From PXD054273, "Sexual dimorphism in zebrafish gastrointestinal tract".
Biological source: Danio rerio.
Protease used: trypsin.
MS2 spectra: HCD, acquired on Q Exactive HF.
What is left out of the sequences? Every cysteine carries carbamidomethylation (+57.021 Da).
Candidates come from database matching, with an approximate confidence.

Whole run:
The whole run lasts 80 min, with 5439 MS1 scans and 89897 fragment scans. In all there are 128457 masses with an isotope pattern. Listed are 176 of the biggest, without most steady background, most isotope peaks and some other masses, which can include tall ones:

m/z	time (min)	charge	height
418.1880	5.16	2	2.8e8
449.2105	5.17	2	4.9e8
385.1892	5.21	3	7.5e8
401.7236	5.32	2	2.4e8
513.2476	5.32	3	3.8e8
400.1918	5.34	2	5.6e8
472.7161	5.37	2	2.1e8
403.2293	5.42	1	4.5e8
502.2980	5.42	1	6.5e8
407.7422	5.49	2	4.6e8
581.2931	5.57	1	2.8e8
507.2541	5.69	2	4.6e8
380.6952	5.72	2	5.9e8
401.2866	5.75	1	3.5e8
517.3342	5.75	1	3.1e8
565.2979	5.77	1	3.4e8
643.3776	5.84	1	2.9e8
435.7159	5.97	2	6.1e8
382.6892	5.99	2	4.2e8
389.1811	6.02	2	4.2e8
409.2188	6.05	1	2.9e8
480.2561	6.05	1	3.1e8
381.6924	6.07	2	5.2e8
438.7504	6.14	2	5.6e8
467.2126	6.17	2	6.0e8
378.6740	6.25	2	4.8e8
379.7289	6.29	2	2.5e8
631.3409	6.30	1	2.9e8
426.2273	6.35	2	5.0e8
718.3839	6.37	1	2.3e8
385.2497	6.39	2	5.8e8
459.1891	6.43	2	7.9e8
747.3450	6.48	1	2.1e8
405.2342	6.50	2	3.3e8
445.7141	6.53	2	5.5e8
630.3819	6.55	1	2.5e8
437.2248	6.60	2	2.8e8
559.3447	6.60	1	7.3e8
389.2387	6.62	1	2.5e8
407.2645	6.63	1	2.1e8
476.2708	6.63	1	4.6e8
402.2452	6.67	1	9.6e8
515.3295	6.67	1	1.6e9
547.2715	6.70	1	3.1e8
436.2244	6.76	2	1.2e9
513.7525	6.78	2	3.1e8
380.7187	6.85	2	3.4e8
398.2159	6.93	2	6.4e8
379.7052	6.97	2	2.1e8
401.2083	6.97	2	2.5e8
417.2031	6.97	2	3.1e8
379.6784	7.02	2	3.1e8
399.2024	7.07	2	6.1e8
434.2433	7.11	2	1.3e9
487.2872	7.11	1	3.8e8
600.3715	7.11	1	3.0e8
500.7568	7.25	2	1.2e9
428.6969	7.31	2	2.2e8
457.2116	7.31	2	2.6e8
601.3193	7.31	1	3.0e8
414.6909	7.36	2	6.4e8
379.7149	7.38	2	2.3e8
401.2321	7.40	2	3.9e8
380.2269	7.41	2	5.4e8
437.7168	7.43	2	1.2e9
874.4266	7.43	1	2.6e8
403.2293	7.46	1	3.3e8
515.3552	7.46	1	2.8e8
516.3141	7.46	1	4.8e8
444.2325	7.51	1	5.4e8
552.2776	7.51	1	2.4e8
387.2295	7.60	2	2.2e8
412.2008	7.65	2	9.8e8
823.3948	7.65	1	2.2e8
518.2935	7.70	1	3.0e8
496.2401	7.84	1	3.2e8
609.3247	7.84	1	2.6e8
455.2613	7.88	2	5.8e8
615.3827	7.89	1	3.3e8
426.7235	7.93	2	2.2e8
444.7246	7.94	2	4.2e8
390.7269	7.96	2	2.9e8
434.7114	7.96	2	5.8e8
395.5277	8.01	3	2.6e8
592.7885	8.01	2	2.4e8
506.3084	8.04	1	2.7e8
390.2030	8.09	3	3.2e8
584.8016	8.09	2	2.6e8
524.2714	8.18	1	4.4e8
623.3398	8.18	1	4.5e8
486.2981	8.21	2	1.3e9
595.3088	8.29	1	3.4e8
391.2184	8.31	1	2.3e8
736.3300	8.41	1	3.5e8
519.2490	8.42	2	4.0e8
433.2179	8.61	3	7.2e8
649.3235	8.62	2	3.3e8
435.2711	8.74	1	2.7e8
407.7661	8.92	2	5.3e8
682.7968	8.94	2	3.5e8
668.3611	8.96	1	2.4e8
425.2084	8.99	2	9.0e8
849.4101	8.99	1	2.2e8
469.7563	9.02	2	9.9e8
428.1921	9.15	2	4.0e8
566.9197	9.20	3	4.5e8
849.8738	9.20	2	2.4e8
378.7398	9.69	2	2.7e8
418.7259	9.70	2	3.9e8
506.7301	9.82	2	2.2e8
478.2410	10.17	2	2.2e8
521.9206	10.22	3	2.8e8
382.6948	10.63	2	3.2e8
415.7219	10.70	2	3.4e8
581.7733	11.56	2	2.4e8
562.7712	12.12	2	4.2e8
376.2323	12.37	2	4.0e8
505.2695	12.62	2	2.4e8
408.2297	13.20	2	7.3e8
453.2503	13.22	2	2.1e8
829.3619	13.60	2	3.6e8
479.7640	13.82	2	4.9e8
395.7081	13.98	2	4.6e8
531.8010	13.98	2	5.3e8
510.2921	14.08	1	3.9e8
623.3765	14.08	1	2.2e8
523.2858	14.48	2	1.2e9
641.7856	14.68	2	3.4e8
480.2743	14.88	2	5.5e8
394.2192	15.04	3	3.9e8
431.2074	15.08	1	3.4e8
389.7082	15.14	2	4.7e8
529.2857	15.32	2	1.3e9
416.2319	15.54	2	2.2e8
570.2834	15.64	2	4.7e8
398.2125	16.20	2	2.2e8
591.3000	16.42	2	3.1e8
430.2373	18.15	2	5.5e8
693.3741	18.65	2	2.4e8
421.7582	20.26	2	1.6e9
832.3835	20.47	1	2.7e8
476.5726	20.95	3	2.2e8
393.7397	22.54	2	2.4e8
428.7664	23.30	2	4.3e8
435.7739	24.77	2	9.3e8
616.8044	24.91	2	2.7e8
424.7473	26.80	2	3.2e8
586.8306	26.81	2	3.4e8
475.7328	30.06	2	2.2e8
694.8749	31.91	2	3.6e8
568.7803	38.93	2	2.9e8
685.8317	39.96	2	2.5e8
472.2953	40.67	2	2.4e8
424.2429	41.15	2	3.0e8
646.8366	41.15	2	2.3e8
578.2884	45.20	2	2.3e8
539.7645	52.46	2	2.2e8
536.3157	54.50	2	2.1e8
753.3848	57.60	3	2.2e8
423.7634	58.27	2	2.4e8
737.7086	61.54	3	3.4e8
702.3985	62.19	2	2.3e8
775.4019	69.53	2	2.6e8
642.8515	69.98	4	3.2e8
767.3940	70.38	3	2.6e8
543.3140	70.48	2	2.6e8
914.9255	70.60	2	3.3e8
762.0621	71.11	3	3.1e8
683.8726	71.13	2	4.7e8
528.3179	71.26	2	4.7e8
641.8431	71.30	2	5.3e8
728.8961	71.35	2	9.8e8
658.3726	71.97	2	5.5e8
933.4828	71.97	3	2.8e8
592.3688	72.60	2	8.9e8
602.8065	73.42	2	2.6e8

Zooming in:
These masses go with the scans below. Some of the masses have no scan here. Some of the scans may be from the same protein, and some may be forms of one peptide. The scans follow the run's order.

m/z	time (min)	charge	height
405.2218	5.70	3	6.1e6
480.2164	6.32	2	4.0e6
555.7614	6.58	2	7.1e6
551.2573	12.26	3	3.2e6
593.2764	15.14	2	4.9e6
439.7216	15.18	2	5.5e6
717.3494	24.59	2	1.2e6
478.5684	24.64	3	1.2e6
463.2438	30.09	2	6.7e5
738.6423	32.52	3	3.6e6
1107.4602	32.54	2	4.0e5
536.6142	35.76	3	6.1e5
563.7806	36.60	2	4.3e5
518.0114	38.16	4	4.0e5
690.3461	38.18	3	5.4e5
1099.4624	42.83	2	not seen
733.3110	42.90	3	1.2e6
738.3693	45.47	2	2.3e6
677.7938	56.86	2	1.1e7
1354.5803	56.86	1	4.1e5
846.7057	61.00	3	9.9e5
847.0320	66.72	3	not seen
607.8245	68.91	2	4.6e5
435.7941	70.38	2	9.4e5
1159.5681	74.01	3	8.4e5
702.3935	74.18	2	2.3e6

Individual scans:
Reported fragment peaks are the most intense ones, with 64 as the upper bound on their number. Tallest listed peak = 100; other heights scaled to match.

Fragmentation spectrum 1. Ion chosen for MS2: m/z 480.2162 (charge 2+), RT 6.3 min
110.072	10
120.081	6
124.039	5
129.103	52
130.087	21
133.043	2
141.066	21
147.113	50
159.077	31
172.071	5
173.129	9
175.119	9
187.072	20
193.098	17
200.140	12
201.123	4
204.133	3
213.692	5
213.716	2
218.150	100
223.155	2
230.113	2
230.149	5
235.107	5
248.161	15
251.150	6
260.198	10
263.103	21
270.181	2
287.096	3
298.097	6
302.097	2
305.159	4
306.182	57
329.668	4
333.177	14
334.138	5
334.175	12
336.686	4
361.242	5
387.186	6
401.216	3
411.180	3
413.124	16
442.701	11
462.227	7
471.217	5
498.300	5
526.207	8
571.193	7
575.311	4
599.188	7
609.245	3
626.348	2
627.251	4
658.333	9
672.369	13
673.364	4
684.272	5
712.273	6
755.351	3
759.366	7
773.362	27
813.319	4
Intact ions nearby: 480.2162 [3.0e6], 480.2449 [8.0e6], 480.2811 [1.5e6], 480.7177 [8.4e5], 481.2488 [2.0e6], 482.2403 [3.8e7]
Annotated peaks:
y1	147.113
y2	248.161
y3	361.242
y4	498.300
y5	658.333
y5++	329.668
y6	773.362
y6++	387.186
b2	187.072
b3	302.097
b5	599.188
b6	712.273
b7	813.319
y1-H2O	129.103
y1-NH3	130.087
y2-H2O	230.149
y6-H2O	755.351
y7-H2O++	442.701
a2	159.077
a5	571.193
a6	684.272
prec-H2O++	471.217
int(CHI)	411.180
int(DCH)	413.124
int(DCHI)	526.207
imm(H)	110.072
imm(C(cam))	133.043
Sequence: GEDCHITK (0.99)

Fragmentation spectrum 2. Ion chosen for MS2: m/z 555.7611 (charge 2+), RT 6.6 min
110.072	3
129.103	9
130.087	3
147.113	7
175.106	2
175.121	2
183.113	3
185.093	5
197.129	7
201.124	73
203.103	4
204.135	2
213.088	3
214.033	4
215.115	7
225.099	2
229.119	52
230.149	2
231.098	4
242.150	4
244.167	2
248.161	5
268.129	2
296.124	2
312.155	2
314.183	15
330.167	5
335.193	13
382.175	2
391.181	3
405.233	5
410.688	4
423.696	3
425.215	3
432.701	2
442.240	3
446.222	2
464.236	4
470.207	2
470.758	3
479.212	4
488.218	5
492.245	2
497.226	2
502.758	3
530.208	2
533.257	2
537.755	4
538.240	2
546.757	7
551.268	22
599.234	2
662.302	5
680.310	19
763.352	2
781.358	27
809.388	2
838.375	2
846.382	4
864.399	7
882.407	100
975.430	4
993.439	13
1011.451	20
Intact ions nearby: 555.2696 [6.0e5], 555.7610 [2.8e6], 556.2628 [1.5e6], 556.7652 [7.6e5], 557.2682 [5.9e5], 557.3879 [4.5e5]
Annotated peaks:
y1	147.113
y2	248.161
y3	335.193
y4	464.236
y5	551.268
y6	680.310
y7	781.358
y7++	391.181
y8	882.407
y9	1011.451
b2	229.119
b3	330.167
y1-H2O	129.103
y1-NH3	130.087
y2-H2O	230.149
y4-H2O	446.222
y5-H2O	533.257
y6-H2O	662.302
y7-H2O	763.352
y7-H2O++	382.175
y8-H2O	864.399
y8-H2O++	432.701
y9-H2O	993.439
y9-H2O++	497.226
b3-H2O	312.155
a2	201.124
prec-H2O++	546.757
int(TT-CO)	175.106
int(TT-H2O)	185.093
int(TT)	203.103
int(ET-H2O)	213.088
int(ET)	231.098
Sequence: VETTESESTK (0.99)

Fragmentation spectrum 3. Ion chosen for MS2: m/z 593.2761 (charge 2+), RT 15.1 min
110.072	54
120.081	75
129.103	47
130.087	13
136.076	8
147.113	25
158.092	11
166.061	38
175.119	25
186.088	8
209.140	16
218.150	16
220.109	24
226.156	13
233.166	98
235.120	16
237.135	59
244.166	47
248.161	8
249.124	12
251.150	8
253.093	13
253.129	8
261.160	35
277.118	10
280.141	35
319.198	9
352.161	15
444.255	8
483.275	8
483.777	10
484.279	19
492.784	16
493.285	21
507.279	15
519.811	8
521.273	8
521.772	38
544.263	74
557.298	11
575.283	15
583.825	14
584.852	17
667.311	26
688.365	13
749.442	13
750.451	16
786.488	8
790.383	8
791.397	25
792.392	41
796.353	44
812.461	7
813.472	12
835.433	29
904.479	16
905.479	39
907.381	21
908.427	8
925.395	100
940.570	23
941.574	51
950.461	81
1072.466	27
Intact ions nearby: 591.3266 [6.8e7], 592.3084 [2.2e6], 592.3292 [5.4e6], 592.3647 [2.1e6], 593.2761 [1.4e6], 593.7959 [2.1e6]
Annotated peaks:
y1	147.113
y2	248.161
y3	319.198
y5	507.279
y6	667.311
y7	796.353
y8	925.395
y9	1072.466
b2	261.160
y1-H2O	129.103
y1-NH3	130.087
y8-H2O	907.381
a2	233.166
imm(F)	120.081
Sequence: LFEECSTATK (0.99)

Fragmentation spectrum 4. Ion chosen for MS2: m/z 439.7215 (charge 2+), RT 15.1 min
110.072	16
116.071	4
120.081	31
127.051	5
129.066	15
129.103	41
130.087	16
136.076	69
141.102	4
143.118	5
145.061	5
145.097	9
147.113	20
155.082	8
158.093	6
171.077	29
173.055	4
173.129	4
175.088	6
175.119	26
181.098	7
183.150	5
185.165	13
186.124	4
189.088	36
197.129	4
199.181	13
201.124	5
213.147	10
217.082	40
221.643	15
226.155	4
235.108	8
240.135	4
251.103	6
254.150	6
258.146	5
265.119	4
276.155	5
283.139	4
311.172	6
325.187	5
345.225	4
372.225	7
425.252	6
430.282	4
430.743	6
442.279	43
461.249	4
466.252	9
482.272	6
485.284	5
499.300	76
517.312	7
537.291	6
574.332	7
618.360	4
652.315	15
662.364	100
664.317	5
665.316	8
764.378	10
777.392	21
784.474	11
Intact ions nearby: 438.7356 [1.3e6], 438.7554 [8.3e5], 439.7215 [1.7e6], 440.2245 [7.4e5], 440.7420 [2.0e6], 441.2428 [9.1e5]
Annotated peaks:
y1	175.119
y3	345.225
y4	442.279
y4++	221.643
y5	499.300
y6	662.364
y7	777.392
b2	217.082
y1-NH3	158.093
y4-NH3	425.252
y5-NH3	482.272
a2	189.088
int(GP)	155.082
int(GPGL)	325.187
imm(Y)	136.076
Sequence: TDYGPGLR (0.99)

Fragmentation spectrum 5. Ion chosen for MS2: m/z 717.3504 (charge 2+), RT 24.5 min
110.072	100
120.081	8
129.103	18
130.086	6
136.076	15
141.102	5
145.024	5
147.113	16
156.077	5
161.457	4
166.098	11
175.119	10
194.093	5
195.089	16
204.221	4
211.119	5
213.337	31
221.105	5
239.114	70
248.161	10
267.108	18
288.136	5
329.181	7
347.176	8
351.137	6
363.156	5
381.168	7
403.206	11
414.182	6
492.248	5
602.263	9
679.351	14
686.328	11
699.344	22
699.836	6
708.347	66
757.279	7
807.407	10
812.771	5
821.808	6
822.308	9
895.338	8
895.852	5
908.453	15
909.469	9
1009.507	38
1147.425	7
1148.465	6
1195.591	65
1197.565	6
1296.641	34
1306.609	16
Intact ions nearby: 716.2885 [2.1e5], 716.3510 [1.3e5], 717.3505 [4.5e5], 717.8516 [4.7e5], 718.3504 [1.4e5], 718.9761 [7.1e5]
Annotated peaks:
y1	175.119
y4	403.206
y6	679.351
y7	807.407
y8	908.453
y9	1009.507
y10	1195.591
y11	1296.641
b2	239.114
b2-H2O	221.105
a2	211.119
prec-H2O++	708.347
int(TW)	288.136
imm(H)	110.072
imm(Y)	136.076
Sequence: HTWTTQYIGGNR (0.99)

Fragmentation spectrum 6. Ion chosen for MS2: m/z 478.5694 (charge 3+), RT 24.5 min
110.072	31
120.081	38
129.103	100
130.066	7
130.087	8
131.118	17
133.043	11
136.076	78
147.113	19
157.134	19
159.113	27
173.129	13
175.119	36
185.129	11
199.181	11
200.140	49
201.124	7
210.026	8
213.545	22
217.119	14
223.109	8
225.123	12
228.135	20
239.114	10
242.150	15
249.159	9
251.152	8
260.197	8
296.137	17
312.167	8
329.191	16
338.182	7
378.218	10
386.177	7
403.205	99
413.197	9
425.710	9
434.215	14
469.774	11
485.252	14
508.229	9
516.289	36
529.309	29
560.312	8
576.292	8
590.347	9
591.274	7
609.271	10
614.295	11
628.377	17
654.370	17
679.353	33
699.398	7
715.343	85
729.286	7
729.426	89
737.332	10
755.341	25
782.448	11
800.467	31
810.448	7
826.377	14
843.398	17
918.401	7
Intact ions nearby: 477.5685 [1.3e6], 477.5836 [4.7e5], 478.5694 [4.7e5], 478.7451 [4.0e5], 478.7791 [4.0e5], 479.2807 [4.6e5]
The same neutral mass as scan 5, in a different charge state and at about the same time. Recurring here: scan 5's b2, y1, y4 and y6.
Annotated peaks:
y1	175.119
y4	403.205
y5	516.289
y6	679.353
b2	239.114
b6	755.341
y4-NH3	386.177
b4-H2O	508.229
b6-H2O	737.332
int(IGG)	228.135
imm(H)	110.072
imm(Y)	136.076
Sequence: HTWTTQYIGGNR (0.90)

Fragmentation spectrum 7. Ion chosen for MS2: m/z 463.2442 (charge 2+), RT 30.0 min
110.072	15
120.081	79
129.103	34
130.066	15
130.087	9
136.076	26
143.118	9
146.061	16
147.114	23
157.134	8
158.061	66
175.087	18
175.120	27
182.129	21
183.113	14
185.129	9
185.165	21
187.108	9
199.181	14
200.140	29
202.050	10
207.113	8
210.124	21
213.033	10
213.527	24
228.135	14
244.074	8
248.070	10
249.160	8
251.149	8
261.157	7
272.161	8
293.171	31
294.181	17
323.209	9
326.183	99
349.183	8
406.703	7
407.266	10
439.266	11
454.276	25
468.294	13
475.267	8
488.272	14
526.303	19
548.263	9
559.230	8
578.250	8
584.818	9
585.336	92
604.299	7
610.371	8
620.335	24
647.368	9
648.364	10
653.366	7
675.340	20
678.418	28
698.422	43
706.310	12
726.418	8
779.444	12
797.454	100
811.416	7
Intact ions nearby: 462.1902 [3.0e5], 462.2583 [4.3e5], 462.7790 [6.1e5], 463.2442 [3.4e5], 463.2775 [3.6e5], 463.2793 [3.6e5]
Annotated peaks:
y1	147.114
y2	294.181
y3	407.266
y6	678.418
b2	248.070
y1-H2O	129.103
y1-NH3	130.087
imm(F)	120.081
Sequence: SCSAILFK (0.45)

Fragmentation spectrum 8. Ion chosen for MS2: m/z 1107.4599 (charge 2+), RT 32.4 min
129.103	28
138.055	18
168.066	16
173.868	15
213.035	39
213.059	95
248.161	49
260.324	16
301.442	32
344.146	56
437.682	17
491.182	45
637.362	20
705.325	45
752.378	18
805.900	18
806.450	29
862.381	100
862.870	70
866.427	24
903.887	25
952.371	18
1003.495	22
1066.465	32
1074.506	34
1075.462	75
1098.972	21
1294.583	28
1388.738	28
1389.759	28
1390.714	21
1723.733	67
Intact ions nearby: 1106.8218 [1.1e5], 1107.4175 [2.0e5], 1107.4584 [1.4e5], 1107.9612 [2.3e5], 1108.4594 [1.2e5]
Annotated peaks:
y2	248.161
y5	637.362
y6	752.378
y7	866.427
y8	1003.495
y9	1074.506
y11	1294.583
y15	1723.733
y15++	862.381
b3	344.146
b4	491.182
y1-H2O	129.103
prec-CH4SO++	1075.462
Sequence: VEDM[Oxidation]PGDCGYAHNDEFITK (0.99)

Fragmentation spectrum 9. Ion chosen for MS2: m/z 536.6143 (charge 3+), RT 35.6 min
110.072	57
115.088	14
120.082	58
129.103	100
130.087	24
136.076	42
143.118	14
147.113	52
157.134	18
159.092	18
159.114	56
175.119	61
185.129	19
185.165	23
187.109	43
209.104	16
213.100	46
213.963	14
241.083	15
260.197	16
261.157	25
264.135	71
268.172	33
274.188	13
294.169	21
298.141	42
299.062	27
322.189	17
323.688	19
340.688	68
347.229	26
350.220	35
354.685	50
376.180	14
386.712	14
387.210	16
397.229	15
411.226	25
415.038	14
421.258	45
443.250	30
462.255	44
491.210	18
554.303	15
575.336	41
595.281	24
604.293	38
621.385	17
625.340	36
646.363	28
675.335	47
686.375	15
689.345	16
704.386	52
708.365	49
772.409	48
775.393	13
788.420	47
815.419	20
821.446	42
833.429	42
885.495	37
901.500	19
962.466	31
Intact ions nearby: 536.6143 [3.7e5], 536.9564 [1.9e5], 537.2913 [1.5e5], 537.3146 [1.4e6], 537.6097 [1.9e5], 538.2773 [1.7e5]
Annotated peaks:
y1	147.113
y2	260.197
y3	347.229
y4	462.255
y5	575.336
y6	704.386
y7	833.429
y8	962.466
b3	350.220
b4	421.258
b6	646.363
b6++	323.688
y1-H2O	129.103
y1-NH3	130.087
y6-H2O	686.375
y7-H2O	815.419
y12-H2O++	689.345
a2	185.165
int(IHA)	322.189
imm(H)	110.072
Sequence: VIHAPQEEEIDSLK (0.99)

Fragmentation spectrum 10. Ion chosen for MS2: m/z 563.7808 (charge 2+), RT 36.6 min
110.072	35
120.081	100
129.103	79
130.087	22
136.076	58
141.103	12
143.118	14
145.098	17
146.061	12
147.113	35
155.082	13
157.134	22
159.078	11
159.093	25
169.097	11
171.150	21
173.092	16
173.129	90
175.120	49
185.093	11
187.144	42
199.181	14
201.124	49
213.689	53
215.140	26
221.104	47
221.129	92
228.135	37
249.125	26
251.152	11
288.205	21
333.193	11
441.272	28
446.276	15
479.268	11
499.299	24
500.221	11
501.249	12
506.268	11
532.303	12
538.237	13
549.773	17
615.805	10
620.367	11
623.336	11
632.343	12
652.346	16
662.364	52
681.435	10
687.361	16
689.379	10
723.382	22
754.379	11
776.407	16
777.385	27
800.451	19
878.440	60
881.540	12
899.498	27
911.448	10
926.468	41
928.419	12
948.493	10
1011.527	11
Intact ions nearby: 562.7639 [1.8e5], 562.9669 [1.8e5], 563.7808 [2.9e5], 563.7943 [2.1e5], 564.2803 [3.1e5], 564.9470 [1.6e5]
Compared with scan 4, this peptide measures about 248.12 Da heavier. Shared peaks include that scan's y1, y5, y6 and y7.
Annotated peaks:
y1	175.120
y2	288.205
y5	499.299
y6	662.364
y7	777.385
y8	878.440
b2	249.125
a2	221.129
imm(F)	120.081
imm(Y)	136.076
Sequence: TFTDYGPGLR (0.99)

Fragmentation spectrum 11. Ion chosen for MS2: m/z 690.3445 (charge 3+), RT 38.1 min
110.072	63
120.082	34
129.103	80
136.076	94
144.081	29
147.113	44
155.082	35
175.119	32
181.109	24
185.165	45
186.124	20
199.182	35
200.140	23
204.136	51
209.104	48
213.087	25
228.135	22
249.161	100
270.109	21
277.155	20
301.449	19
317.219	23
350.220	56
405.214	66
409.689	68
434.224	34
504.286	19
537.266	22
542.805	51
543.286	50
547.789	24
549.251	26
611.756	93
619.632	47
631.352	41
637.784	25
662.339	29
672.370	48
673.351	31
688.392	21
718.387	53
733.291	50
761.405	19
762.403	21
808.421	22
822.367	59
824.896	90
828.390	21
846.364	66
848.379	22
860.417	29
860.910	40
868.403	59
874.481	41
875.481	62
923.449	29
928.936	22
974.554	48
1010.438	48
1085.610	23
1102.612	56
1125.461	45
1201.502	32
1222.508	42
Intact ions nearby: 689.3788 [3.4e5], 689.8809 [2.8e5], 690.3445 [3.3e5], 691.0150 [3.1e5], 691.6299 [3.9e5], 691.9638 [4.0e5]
Relative to scan 9, this peptide measures about 461.19 Da heavier. Recurring here: that scan's b3 and y1. Shifted by that mass: that scan's y3 to 808.421 (y7 here), y4 to 923.449 (y8 here).
Annotated peaks:
y1	147.113
y7	808.421
y8	923.449
y14++	824.896
y15++	860.417
y16++	928.936
y16+++	619.632
b3	350.220
y1-H2O	129.103
y2-H2O	200.140
a2	185.165
imm(H)	110.072
Sequence: VIHAPQEEEIDSLKDM[Oxidation]AK (0.85)

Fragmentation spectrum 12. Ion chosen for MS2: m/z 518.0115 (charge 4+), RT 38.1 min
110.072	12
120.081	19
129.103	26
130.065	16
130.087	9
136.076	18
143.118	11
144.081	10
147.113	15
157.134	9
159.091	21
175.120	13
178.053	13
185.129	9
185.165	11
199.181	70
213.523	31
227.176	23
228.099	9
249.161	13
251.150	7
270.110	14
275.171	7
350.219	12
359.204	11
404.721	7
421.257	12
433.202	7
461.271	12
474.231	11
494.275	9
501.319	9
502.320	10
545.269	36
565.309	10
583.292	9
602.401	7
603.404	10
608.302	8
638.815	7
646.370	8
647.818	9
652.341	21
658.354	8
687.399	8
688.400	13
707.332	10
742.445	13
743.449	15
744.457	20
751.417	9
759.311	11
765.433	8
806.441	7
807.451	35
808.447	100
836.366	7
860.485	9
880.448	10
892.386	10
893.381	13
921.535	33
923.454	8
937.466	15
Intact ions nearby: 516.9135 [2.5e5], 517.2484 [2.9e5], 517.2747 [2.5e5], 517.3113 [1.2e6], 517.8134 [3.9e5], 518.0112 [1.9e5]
Same neutral mass as scan 11, at another charge and at about the same time. The peaks in common include that scan's b3, y1 and y8.
Annotated peaks:
y1	147.113
y5	608.302
y7++	404.721
y8	923.454
y10++	583.292
y11++	647.818
b3	350.219
b4	421.257
b6	646.370
y1-H2O	129.103
y1-NH3	130.087
y11-H2O++	638.815
a2	185.165
imm(H)	110.072
Sequence: VIHAPQEEEIDSLKDM[Oxidation]AK (0.90)

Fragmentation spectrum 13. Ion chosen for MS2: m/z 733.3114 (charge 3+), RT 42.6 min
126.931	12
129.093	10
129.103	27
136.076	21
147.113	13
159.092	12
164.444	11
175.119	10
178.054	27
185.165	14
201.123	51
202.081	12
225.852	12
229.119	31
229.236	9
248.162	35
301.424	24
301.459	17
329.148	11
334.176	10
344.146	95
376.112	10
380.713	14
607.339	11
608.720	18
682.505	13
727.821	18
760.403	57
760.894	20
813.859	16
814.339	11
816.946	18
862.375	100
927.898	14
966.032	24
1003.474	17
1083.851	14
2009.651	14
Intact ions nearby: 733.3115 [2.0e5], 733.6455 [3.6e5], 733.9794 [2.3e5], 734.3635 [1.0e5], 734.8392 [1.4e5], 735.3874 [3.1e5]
Compared with scan 8, the neutral mass is about 15.99 Da lighter. The peaks in common include scan 8's b3, y2 and y15++.
Annotated peaks:
y1	147.113
y2	248.162
y12++	727.821
y15++	862.375
y16++	927.898
b2	229.119
b3	344.146
y1-H2O	129.103
a2	201.123
imm(Y)	136.076
Sequence: VEDMPGDCGYAHNDEFITK (0.90)

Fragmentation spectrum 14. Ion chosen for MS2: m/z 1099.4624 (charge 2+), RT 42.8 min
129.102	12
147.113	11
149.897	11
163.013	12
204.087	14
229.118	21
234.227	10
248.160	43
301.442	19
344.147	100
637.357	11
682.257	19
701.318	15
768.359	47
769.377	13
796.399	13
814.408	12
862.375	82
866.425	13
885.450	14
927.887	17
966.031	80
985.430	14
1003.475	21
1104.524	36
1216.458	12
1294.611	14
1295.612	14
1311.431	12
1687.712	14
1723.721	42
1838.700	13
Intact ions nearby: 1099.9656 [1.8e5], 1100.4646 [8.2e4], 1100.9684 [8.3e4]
The same neutral mass as scan 13, in a different charge state and at about the same time. Recurring here: that scan's b2, b3, y1, y2, y15++ and y16++.
Annotated peaks:
y1	147.113
y2	248.160
y5	637.357
y7	866.425
y8	1003.475
y11	1294.611
y15	1723.721
y15++	862.375
y16++	927.887
b2	229.118
b3	344.147
y1-H2O	129.102
y11 isotope	1295.612
Sequence: VEDMPGDCGYAHNDEFITK (0.99)

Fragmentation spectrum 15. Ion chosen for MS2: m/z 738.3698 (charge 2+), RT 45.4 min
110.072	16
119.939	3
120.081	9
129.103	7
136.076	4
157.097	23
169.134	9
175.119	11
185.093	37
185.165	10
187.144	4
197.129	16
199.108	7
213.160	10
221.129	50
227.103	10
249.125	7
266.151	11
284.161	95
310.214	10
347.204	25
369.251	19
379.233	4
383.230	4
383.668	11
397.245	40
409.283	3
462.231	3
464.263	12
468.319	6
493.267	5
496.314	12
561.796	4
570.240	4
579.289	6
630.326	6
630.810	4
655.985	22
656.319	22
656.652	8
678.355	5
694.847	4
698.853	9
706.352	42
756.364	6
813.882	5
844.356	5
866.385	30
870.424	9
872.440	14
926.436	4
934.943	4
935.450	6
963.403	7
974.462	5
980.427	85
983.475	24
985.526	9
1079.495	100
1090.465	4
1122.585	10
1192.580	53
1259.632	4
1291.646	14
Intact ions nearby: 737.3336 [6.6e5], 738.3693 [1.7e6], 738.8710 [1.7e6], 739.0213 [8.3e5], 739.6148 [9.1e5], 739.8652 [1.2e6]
Annotated peaks:
y1	175.119
y3	347.204
y4	462.231
y6	706.352
y7	866.385
y8	980.427
y9	1079.495
y10	1192.580
y11	1291.646
y12++	694.847
b2	185.093
b3	284.161
b4	397.245
b5	496.314
y8-NH3	963.403
b3-H2O	266.151
b4-H2O	379.233
a2	157.097
a4	369.251
a5	468.319
int(PV-CO)	169.134
int(VI-CO)	185.165
int(PV)	197.129
int(VI)	213.160
int(PVI)	310.214
int(PVIV)	409.283
imm(F)	120.081
Sequence: SPVIVNCPFDATR (0.99)
Looks chimeric with: TFPELDDHHHLGHVDAAFR, 3+, precursor 738.69. Ions: b2 249.125, y4 464.263, y5 579.289, y6 678.355, y8 872.440, y9 985.526, y10 1122.585

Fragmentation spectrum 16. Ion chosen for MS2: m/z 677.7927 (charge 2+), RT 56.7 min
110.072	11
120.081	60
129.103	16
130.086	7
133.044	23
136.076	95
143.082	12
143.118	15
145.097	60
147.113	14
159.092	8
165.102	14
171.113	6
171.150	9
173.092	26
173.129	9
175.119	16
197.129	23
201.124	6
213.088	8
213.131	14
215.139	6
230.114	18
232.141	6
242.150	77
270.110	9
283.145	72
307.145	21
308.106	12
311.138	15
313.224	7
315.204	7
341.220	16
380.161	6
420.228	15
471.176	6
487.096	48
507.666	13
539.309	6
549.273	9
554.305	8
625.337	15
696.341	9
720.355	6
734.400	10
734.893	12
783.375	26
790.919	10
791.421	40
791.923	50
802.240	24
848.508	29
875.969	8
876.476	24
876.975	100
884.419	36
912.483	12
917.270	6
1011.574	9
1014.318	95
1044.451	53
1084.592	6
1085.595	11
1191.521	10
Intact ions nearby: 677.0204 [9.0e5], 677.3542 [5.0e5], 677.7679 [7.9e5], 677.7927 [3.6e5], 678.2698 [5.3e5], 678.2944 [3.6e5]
Annotated peaks:
y1	147.113
y2	307.145
y3	420.228
y4	549.273
y5	696.341
y6	783.375
y7	884.419
y8	1044.451
y9	1191.521
b2	311.138
b3	471.176
y1-H2O	129.103
y1-NH3	130.086
a2	283.145
imm(F)	120.081
imm(C(cam))	133.044
imm(Y)	136.076
Sequence: YFCTSFQ[Deamidated]LCK (0.99)

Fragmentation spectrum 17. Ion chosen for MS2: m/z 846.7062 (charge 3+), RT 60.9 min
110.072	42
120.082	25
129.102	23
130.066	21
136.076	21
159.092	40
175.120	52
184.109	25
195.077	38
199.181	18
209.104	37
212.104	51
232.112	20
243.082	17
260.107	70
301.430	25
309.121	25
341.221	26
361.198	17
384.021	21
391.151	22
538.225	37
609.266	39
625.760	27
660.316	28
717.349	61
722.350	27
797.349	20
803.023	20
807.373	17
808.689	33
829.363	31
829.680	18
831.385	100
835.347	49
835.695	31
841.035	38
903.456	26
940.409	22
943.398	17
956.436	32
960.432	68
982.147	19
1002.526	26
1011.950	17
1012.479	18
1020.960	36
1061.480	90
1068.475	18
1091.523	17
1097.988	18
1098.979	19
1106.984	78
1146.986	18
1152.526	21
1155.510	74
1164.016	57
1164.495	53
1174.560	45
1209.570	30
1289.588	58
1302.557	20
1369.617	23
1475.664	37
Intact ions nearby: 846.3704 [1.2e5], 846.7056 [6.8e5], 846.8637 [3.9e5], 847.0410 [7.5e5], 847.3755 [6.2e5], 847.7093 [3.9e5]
Annotated peaks:
y1	175.120
y2	361.198
y5	660.316
y6	717.349
y7	831.385
y8	960.432
y9	1061.480
y10	1174.560
y11	1289.588
y12	1475.664
y16++	956.436
y17++	1020.960
y19++	1106.984
y20++	1164.016
y21+++	808.689
b2	212.104
b8	797.349
y8-NH3	943.398
y17-H2O++	1011.950
y19-H2O++	1097.988
y20-NH3++	1155.510
b2-NH3	195.077
b3-NH3	309.121
a2	184.109
prec-NH3+++	841.035
imm(H)	110.072
imm(W)	159.092
Sequence: NPNGDEGLEHWDLTENGGNQWR (0.99)

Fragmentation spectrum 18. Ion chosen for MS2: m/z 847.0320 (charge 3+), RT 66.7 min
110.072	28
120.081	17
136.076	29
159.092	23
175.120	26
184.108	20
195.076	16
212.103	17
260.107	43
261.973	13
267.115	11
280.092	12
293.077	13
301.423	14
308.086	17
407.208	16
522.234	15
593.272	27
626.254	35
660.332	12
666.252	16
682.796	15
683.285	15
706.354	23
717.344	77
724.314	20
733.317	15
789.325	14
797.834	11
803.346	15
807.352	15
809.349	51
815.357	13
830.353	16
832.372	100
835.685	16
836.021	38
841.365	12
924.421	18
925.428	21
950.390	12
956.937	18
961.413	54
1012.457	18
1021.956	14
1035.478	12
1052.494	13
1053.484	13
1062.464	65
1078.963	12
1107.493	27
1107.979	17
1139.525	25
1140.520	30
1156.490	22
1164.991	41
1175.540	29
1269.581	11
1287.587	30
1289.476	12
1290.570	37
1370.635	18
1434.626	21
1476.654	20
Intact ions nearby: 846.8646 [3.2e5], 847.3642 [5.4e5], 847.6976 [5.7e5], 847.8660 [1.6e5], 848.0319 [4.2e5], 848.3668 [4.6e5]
Relative to scan 17, this peptide measures about 0.98 Da heavier. Recurring here: that scan's b2, y1, y5 and y6. Shifted by that mass: that scan's y7 to 832.372, y8 to 961.413, y9 to 1062.464, y10 to 1175.540, y11 to 1290.570.
Annotated peaks:
y1	175.120
y5	660.332
y6	717.344
y7	832.372
y8	961.413
y9	1062.464
y10	1175.540
y11	1290.570
y12	1476.654
y13++	807.352
y16++	956.937
y18++	1078.963
y19++	1107.493
b2	212.103
y7-NH3	815.357
y17-H2O++	1012.457
b2-NH3	195.076
b7-H2O	666.252
a2	184.108
prec-NH3+++	841.365
imm(H)	110.072
imm(W)	159.092
Sequence: NPNGDEGLEHWDLTEN[Deamidated]GGNQWR (0.99)

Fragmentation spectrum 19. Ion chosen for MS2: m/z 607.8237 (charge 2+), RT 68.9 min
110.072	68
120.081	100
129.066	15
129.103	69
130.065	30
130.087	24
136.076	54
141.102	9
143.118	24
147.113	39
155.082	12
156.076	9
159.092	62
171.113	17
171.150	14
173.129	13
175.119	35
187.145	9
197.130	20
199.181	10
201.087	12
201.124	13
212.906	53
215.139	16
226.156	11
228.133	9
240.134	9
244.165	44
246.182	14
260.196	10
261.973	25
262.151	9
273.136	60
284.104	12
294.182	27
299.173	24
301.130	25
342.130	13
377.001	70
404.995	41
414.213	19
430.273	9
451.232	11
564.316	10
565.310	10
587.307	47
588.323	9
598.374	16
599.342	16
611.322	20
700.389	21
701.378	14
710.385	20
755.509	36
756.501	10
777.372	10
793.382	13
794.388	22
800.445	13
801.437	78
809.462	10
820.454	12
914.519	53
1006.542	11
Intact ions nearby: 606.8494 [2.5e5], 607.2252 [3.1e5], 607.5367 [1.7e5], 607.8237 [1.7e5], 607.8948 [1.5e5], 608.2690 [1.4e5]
Annotated peaks:
y1	147.113
y2	246.182
y5	587.307
y6	700.389
y7	801.437
y8	914.519
b2	301.130
b3	414.213
y1-H2O	129.103
y1-NH3	130.087
b2-NH3	284.104
b5-NH3	611.322
a2	273.136
int(PED)	342.130
imm(W)	159.092
Sequence: NWLTLPEDVK (0.99)

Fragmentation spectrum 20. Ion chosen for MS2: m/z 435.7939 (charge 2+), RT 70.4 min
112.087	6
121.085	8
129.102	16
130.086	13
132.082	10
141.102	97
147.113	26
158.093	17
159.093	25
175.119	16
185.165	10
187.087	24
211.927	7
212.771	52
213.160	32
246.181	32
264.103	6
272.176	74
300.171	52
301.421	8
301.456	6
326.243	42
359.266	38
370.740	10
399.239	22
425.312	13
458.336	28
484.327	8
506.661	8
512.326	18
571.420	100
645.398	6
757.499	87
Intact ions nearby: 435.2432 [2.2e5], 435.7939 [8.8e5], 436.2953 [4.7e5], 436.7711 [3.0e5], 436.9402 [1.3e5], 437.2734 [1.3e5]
Annotated peaks:
y1	147.113
y2	246.181
y3	359.266
y4	458.336
y5	571.420
y6	757.499
b2	300.171
b4	512.326
y1-H2O	129.102
y1-NH3	130.086
y6-NH3++	370.740
a2	272.176
a4	484.327
int(LV-CO)	185.165
int(LV)	213.160
int(LVL)	326.243
int(WLV)	399.239
int(LVLV)	425.312
imm(W)	159.093
Sequence: IWLVLVK (0.98)

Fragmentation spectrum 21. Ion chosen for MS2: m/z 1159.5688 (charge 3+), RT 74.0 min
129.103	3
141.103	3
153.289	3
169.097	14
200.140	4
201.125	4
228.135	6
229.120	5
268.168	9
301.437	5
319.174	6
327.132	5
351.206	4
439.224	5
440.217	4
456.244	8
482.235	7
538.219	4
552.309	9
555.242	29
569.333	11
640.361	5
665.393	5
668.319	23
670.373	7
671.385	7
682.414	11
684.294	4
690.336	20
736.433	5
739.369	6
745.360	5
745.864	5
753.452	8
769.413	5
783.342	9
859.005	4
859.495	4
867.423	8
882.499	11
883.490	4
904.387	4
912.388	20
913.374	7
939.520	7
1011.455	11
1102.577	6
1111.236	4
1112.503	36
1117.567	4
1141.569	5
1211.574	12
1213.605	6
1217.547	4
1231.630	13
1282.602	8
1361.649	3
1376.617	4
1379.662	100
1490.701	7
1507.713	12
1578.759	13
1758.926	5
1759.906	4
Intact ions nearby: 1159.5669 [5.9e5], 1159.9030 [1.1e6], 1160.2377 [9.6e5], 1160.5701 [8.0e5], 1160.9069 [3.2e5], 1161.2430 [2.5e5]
Annotated peaks:
y3	319.174
y4	482.235
y5	668.319
y6	783.342
y7	912.388
y8	1011.455
y9	1112.503
y10	1211.574
y11	1282.602
y12	1379.662
y12++	690.336
y13	1507.713
y14	1578.759
b2	228.135
b4	456.244
b5	569.333
b6	682.414
b7	753.452
b8	882.499
b9	939.520
b10	1102.577
b11	1231.630
y12-H2O	1361.649
y13-NH3	1490.701
y13-H2O++	745.360
b4-NH3	439.224
b5-NH3	552.309
b6-NH3	665.393
b7-NH3	736.433
b11-H2O	1213.605
a2	200.140
int(PA-CO)	141.103
int(PA)	169.097
int(VT)	201.125
int(ID)	229.120
int(PAV)	268.168
int(PDN)	327.132
int(PDNL)	440.217
int(PDNLD)	555.242
y13-H2O++ isotope	745.864
Sequence: QVIDLLAEGYEPDNLDIAQPAVTVEDWYSGR (0.99)

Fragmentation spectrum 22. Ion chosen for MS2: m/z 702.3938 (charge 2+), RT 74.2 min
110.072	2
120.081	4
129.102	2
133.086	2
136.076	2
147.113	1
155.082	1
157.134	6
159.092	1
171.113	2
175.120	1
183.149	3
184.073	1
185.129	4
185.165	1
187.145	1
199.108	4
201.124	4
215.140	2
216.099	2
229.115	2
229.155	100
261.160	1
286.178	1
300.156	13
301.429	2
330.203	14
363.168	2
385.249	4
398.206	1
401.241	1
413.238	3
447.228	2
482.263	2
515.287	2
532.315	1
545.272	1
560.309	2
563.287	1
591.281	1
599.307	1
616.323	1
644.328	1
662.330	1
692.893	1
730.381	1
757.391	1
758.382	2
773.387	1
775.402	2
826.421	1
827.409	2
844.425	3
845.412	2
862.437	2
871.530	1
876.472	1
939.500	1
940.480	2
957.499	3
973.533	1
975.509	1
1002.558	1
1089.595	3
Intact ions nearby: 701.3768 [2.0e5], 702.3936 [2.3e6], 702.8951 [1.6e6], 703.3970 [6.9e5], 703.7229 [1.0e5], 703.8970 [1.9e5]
Annotated peaks:
y2	229.155
y3	330.203
b2	185.129
b3	300.156
b4	413.238
b5	560.309
b7	775.402
b8	862.437
b9	975.509
y9-H2O	973.533
b7-H2O	757.391
b8-H2O	844.425
b8-NH3	845.412
b9-H2O	957.499
a2	157.134
a4	385.249
a5	532.315
int(TP-CO)	171.113
int(TP)	199.108
int(SL)	201.124
int(NT)	216.099
int(IF)	261.160
int(FNT)	363.168
int(TSLV)	401.241
imm(F)	120.081
Sequence: ALDIFNTSLVTPI (0.95)

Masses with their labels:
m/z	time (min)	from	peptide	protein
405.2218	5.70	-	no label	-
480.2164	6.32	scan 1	GEDCHITK	Si:ch1073-126c3.2 (B8JME6)
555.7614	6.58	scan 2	VETTESESTK	Si:ch1073-126c3.2 (B8JME6)
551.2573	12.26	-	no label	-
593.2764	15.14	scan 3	LFEECSTATK	Si:ch1073-126c3.2 (B8JME6)
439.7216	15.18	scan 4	TDYGPGLR	fbxo2
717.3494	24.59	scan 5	HTWTTQYIGGNR	Si:ch1073-126c3.2 (B8JME6)
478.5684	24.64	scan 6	HTWTTQYIGGNR	Si:ch1073-126c3.2 (B8JME6)
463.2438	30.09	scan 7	SCSAILFK (only a guess)	nipa2, if the peptide is right
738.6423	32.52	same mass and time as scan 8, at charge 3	VEDM[Oxidation]PGDCGYAHNDEFITK	fbxo2
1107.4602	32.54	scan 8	VEDM[Oxidation]PGDCGYAHNDEFITK	fbxo2
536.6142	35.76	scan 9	VIHAPQEEEIDSLK	nipa2
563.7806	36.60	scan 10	TFTDYGPGLR	fbxo2
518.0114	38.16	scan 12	VIHAPQEEEIDSLKDM[Oxidation]AK	nipa2
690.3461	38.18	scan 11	VIHAPQEEEIDSLKDM[Oxidation]AK	nipa2
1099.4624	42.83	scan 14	VEDMPGDCGYAHNDEFITK	fbxo2
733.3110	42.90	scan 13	VEDMPGDCGYAHNDEFITK	fbxo2
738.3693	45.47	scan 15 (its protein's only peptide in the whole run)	SPVIVNCPFDATR	krtcap3 (or a close relative) (rests on one peptide)
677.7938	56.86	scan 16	YFCTSFQ[Deamidated]LCK	fbxo2
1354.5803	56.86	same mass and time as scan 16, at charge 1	YFCTSFQ[Deamidated]LCK	fbxo2
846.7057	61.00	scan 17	NPNGDEGLEHWDLTENGGNQWR	fbxo2
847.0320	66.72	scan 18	NPNGDEGLEHWDLTEN[Deamidated]GGNQWR	fbxo2
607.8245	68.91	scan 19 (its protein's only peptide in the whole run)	NWLTLPEDVK	gnmt (rests on one peptide)
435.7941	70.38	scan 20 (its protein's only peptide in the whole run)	IWLVLVK	cpt1ab (rests on one peptide)
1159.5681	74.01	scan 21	QVIDLLAEGYEPDNLDIAQPAVTVEDWYSGR	fbxo2
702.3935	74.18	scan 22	ALDIFNTSLVTPI	nipa2

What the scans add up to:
- Scans 1, 2, 3, 5 and 6: 4 peptides of Si:ch1073-126c3.2 (si:ch1073-126c3.2, B8JME6). These scans cover residues 134-155, 177-184 and 204-213 of its 221 residues.
- Scans 4, 8, 10, 13, 14, 16, 17, 18 and 21: 6 peptides of F-box only protein 2 (fbxo2, B0BLX4). These scans cover residues 8-58, 61-91 and 137-146 of its 177 residues.
- Scans 9, 11, 12 and 22: 3 peptides of Magnesium transporter NIPA2 isoform X1 (nipa2, A0A8M2BDB1). These scans cover residues 176-193 and 288-300 of its 416 residues. Scan 7 may belong here too.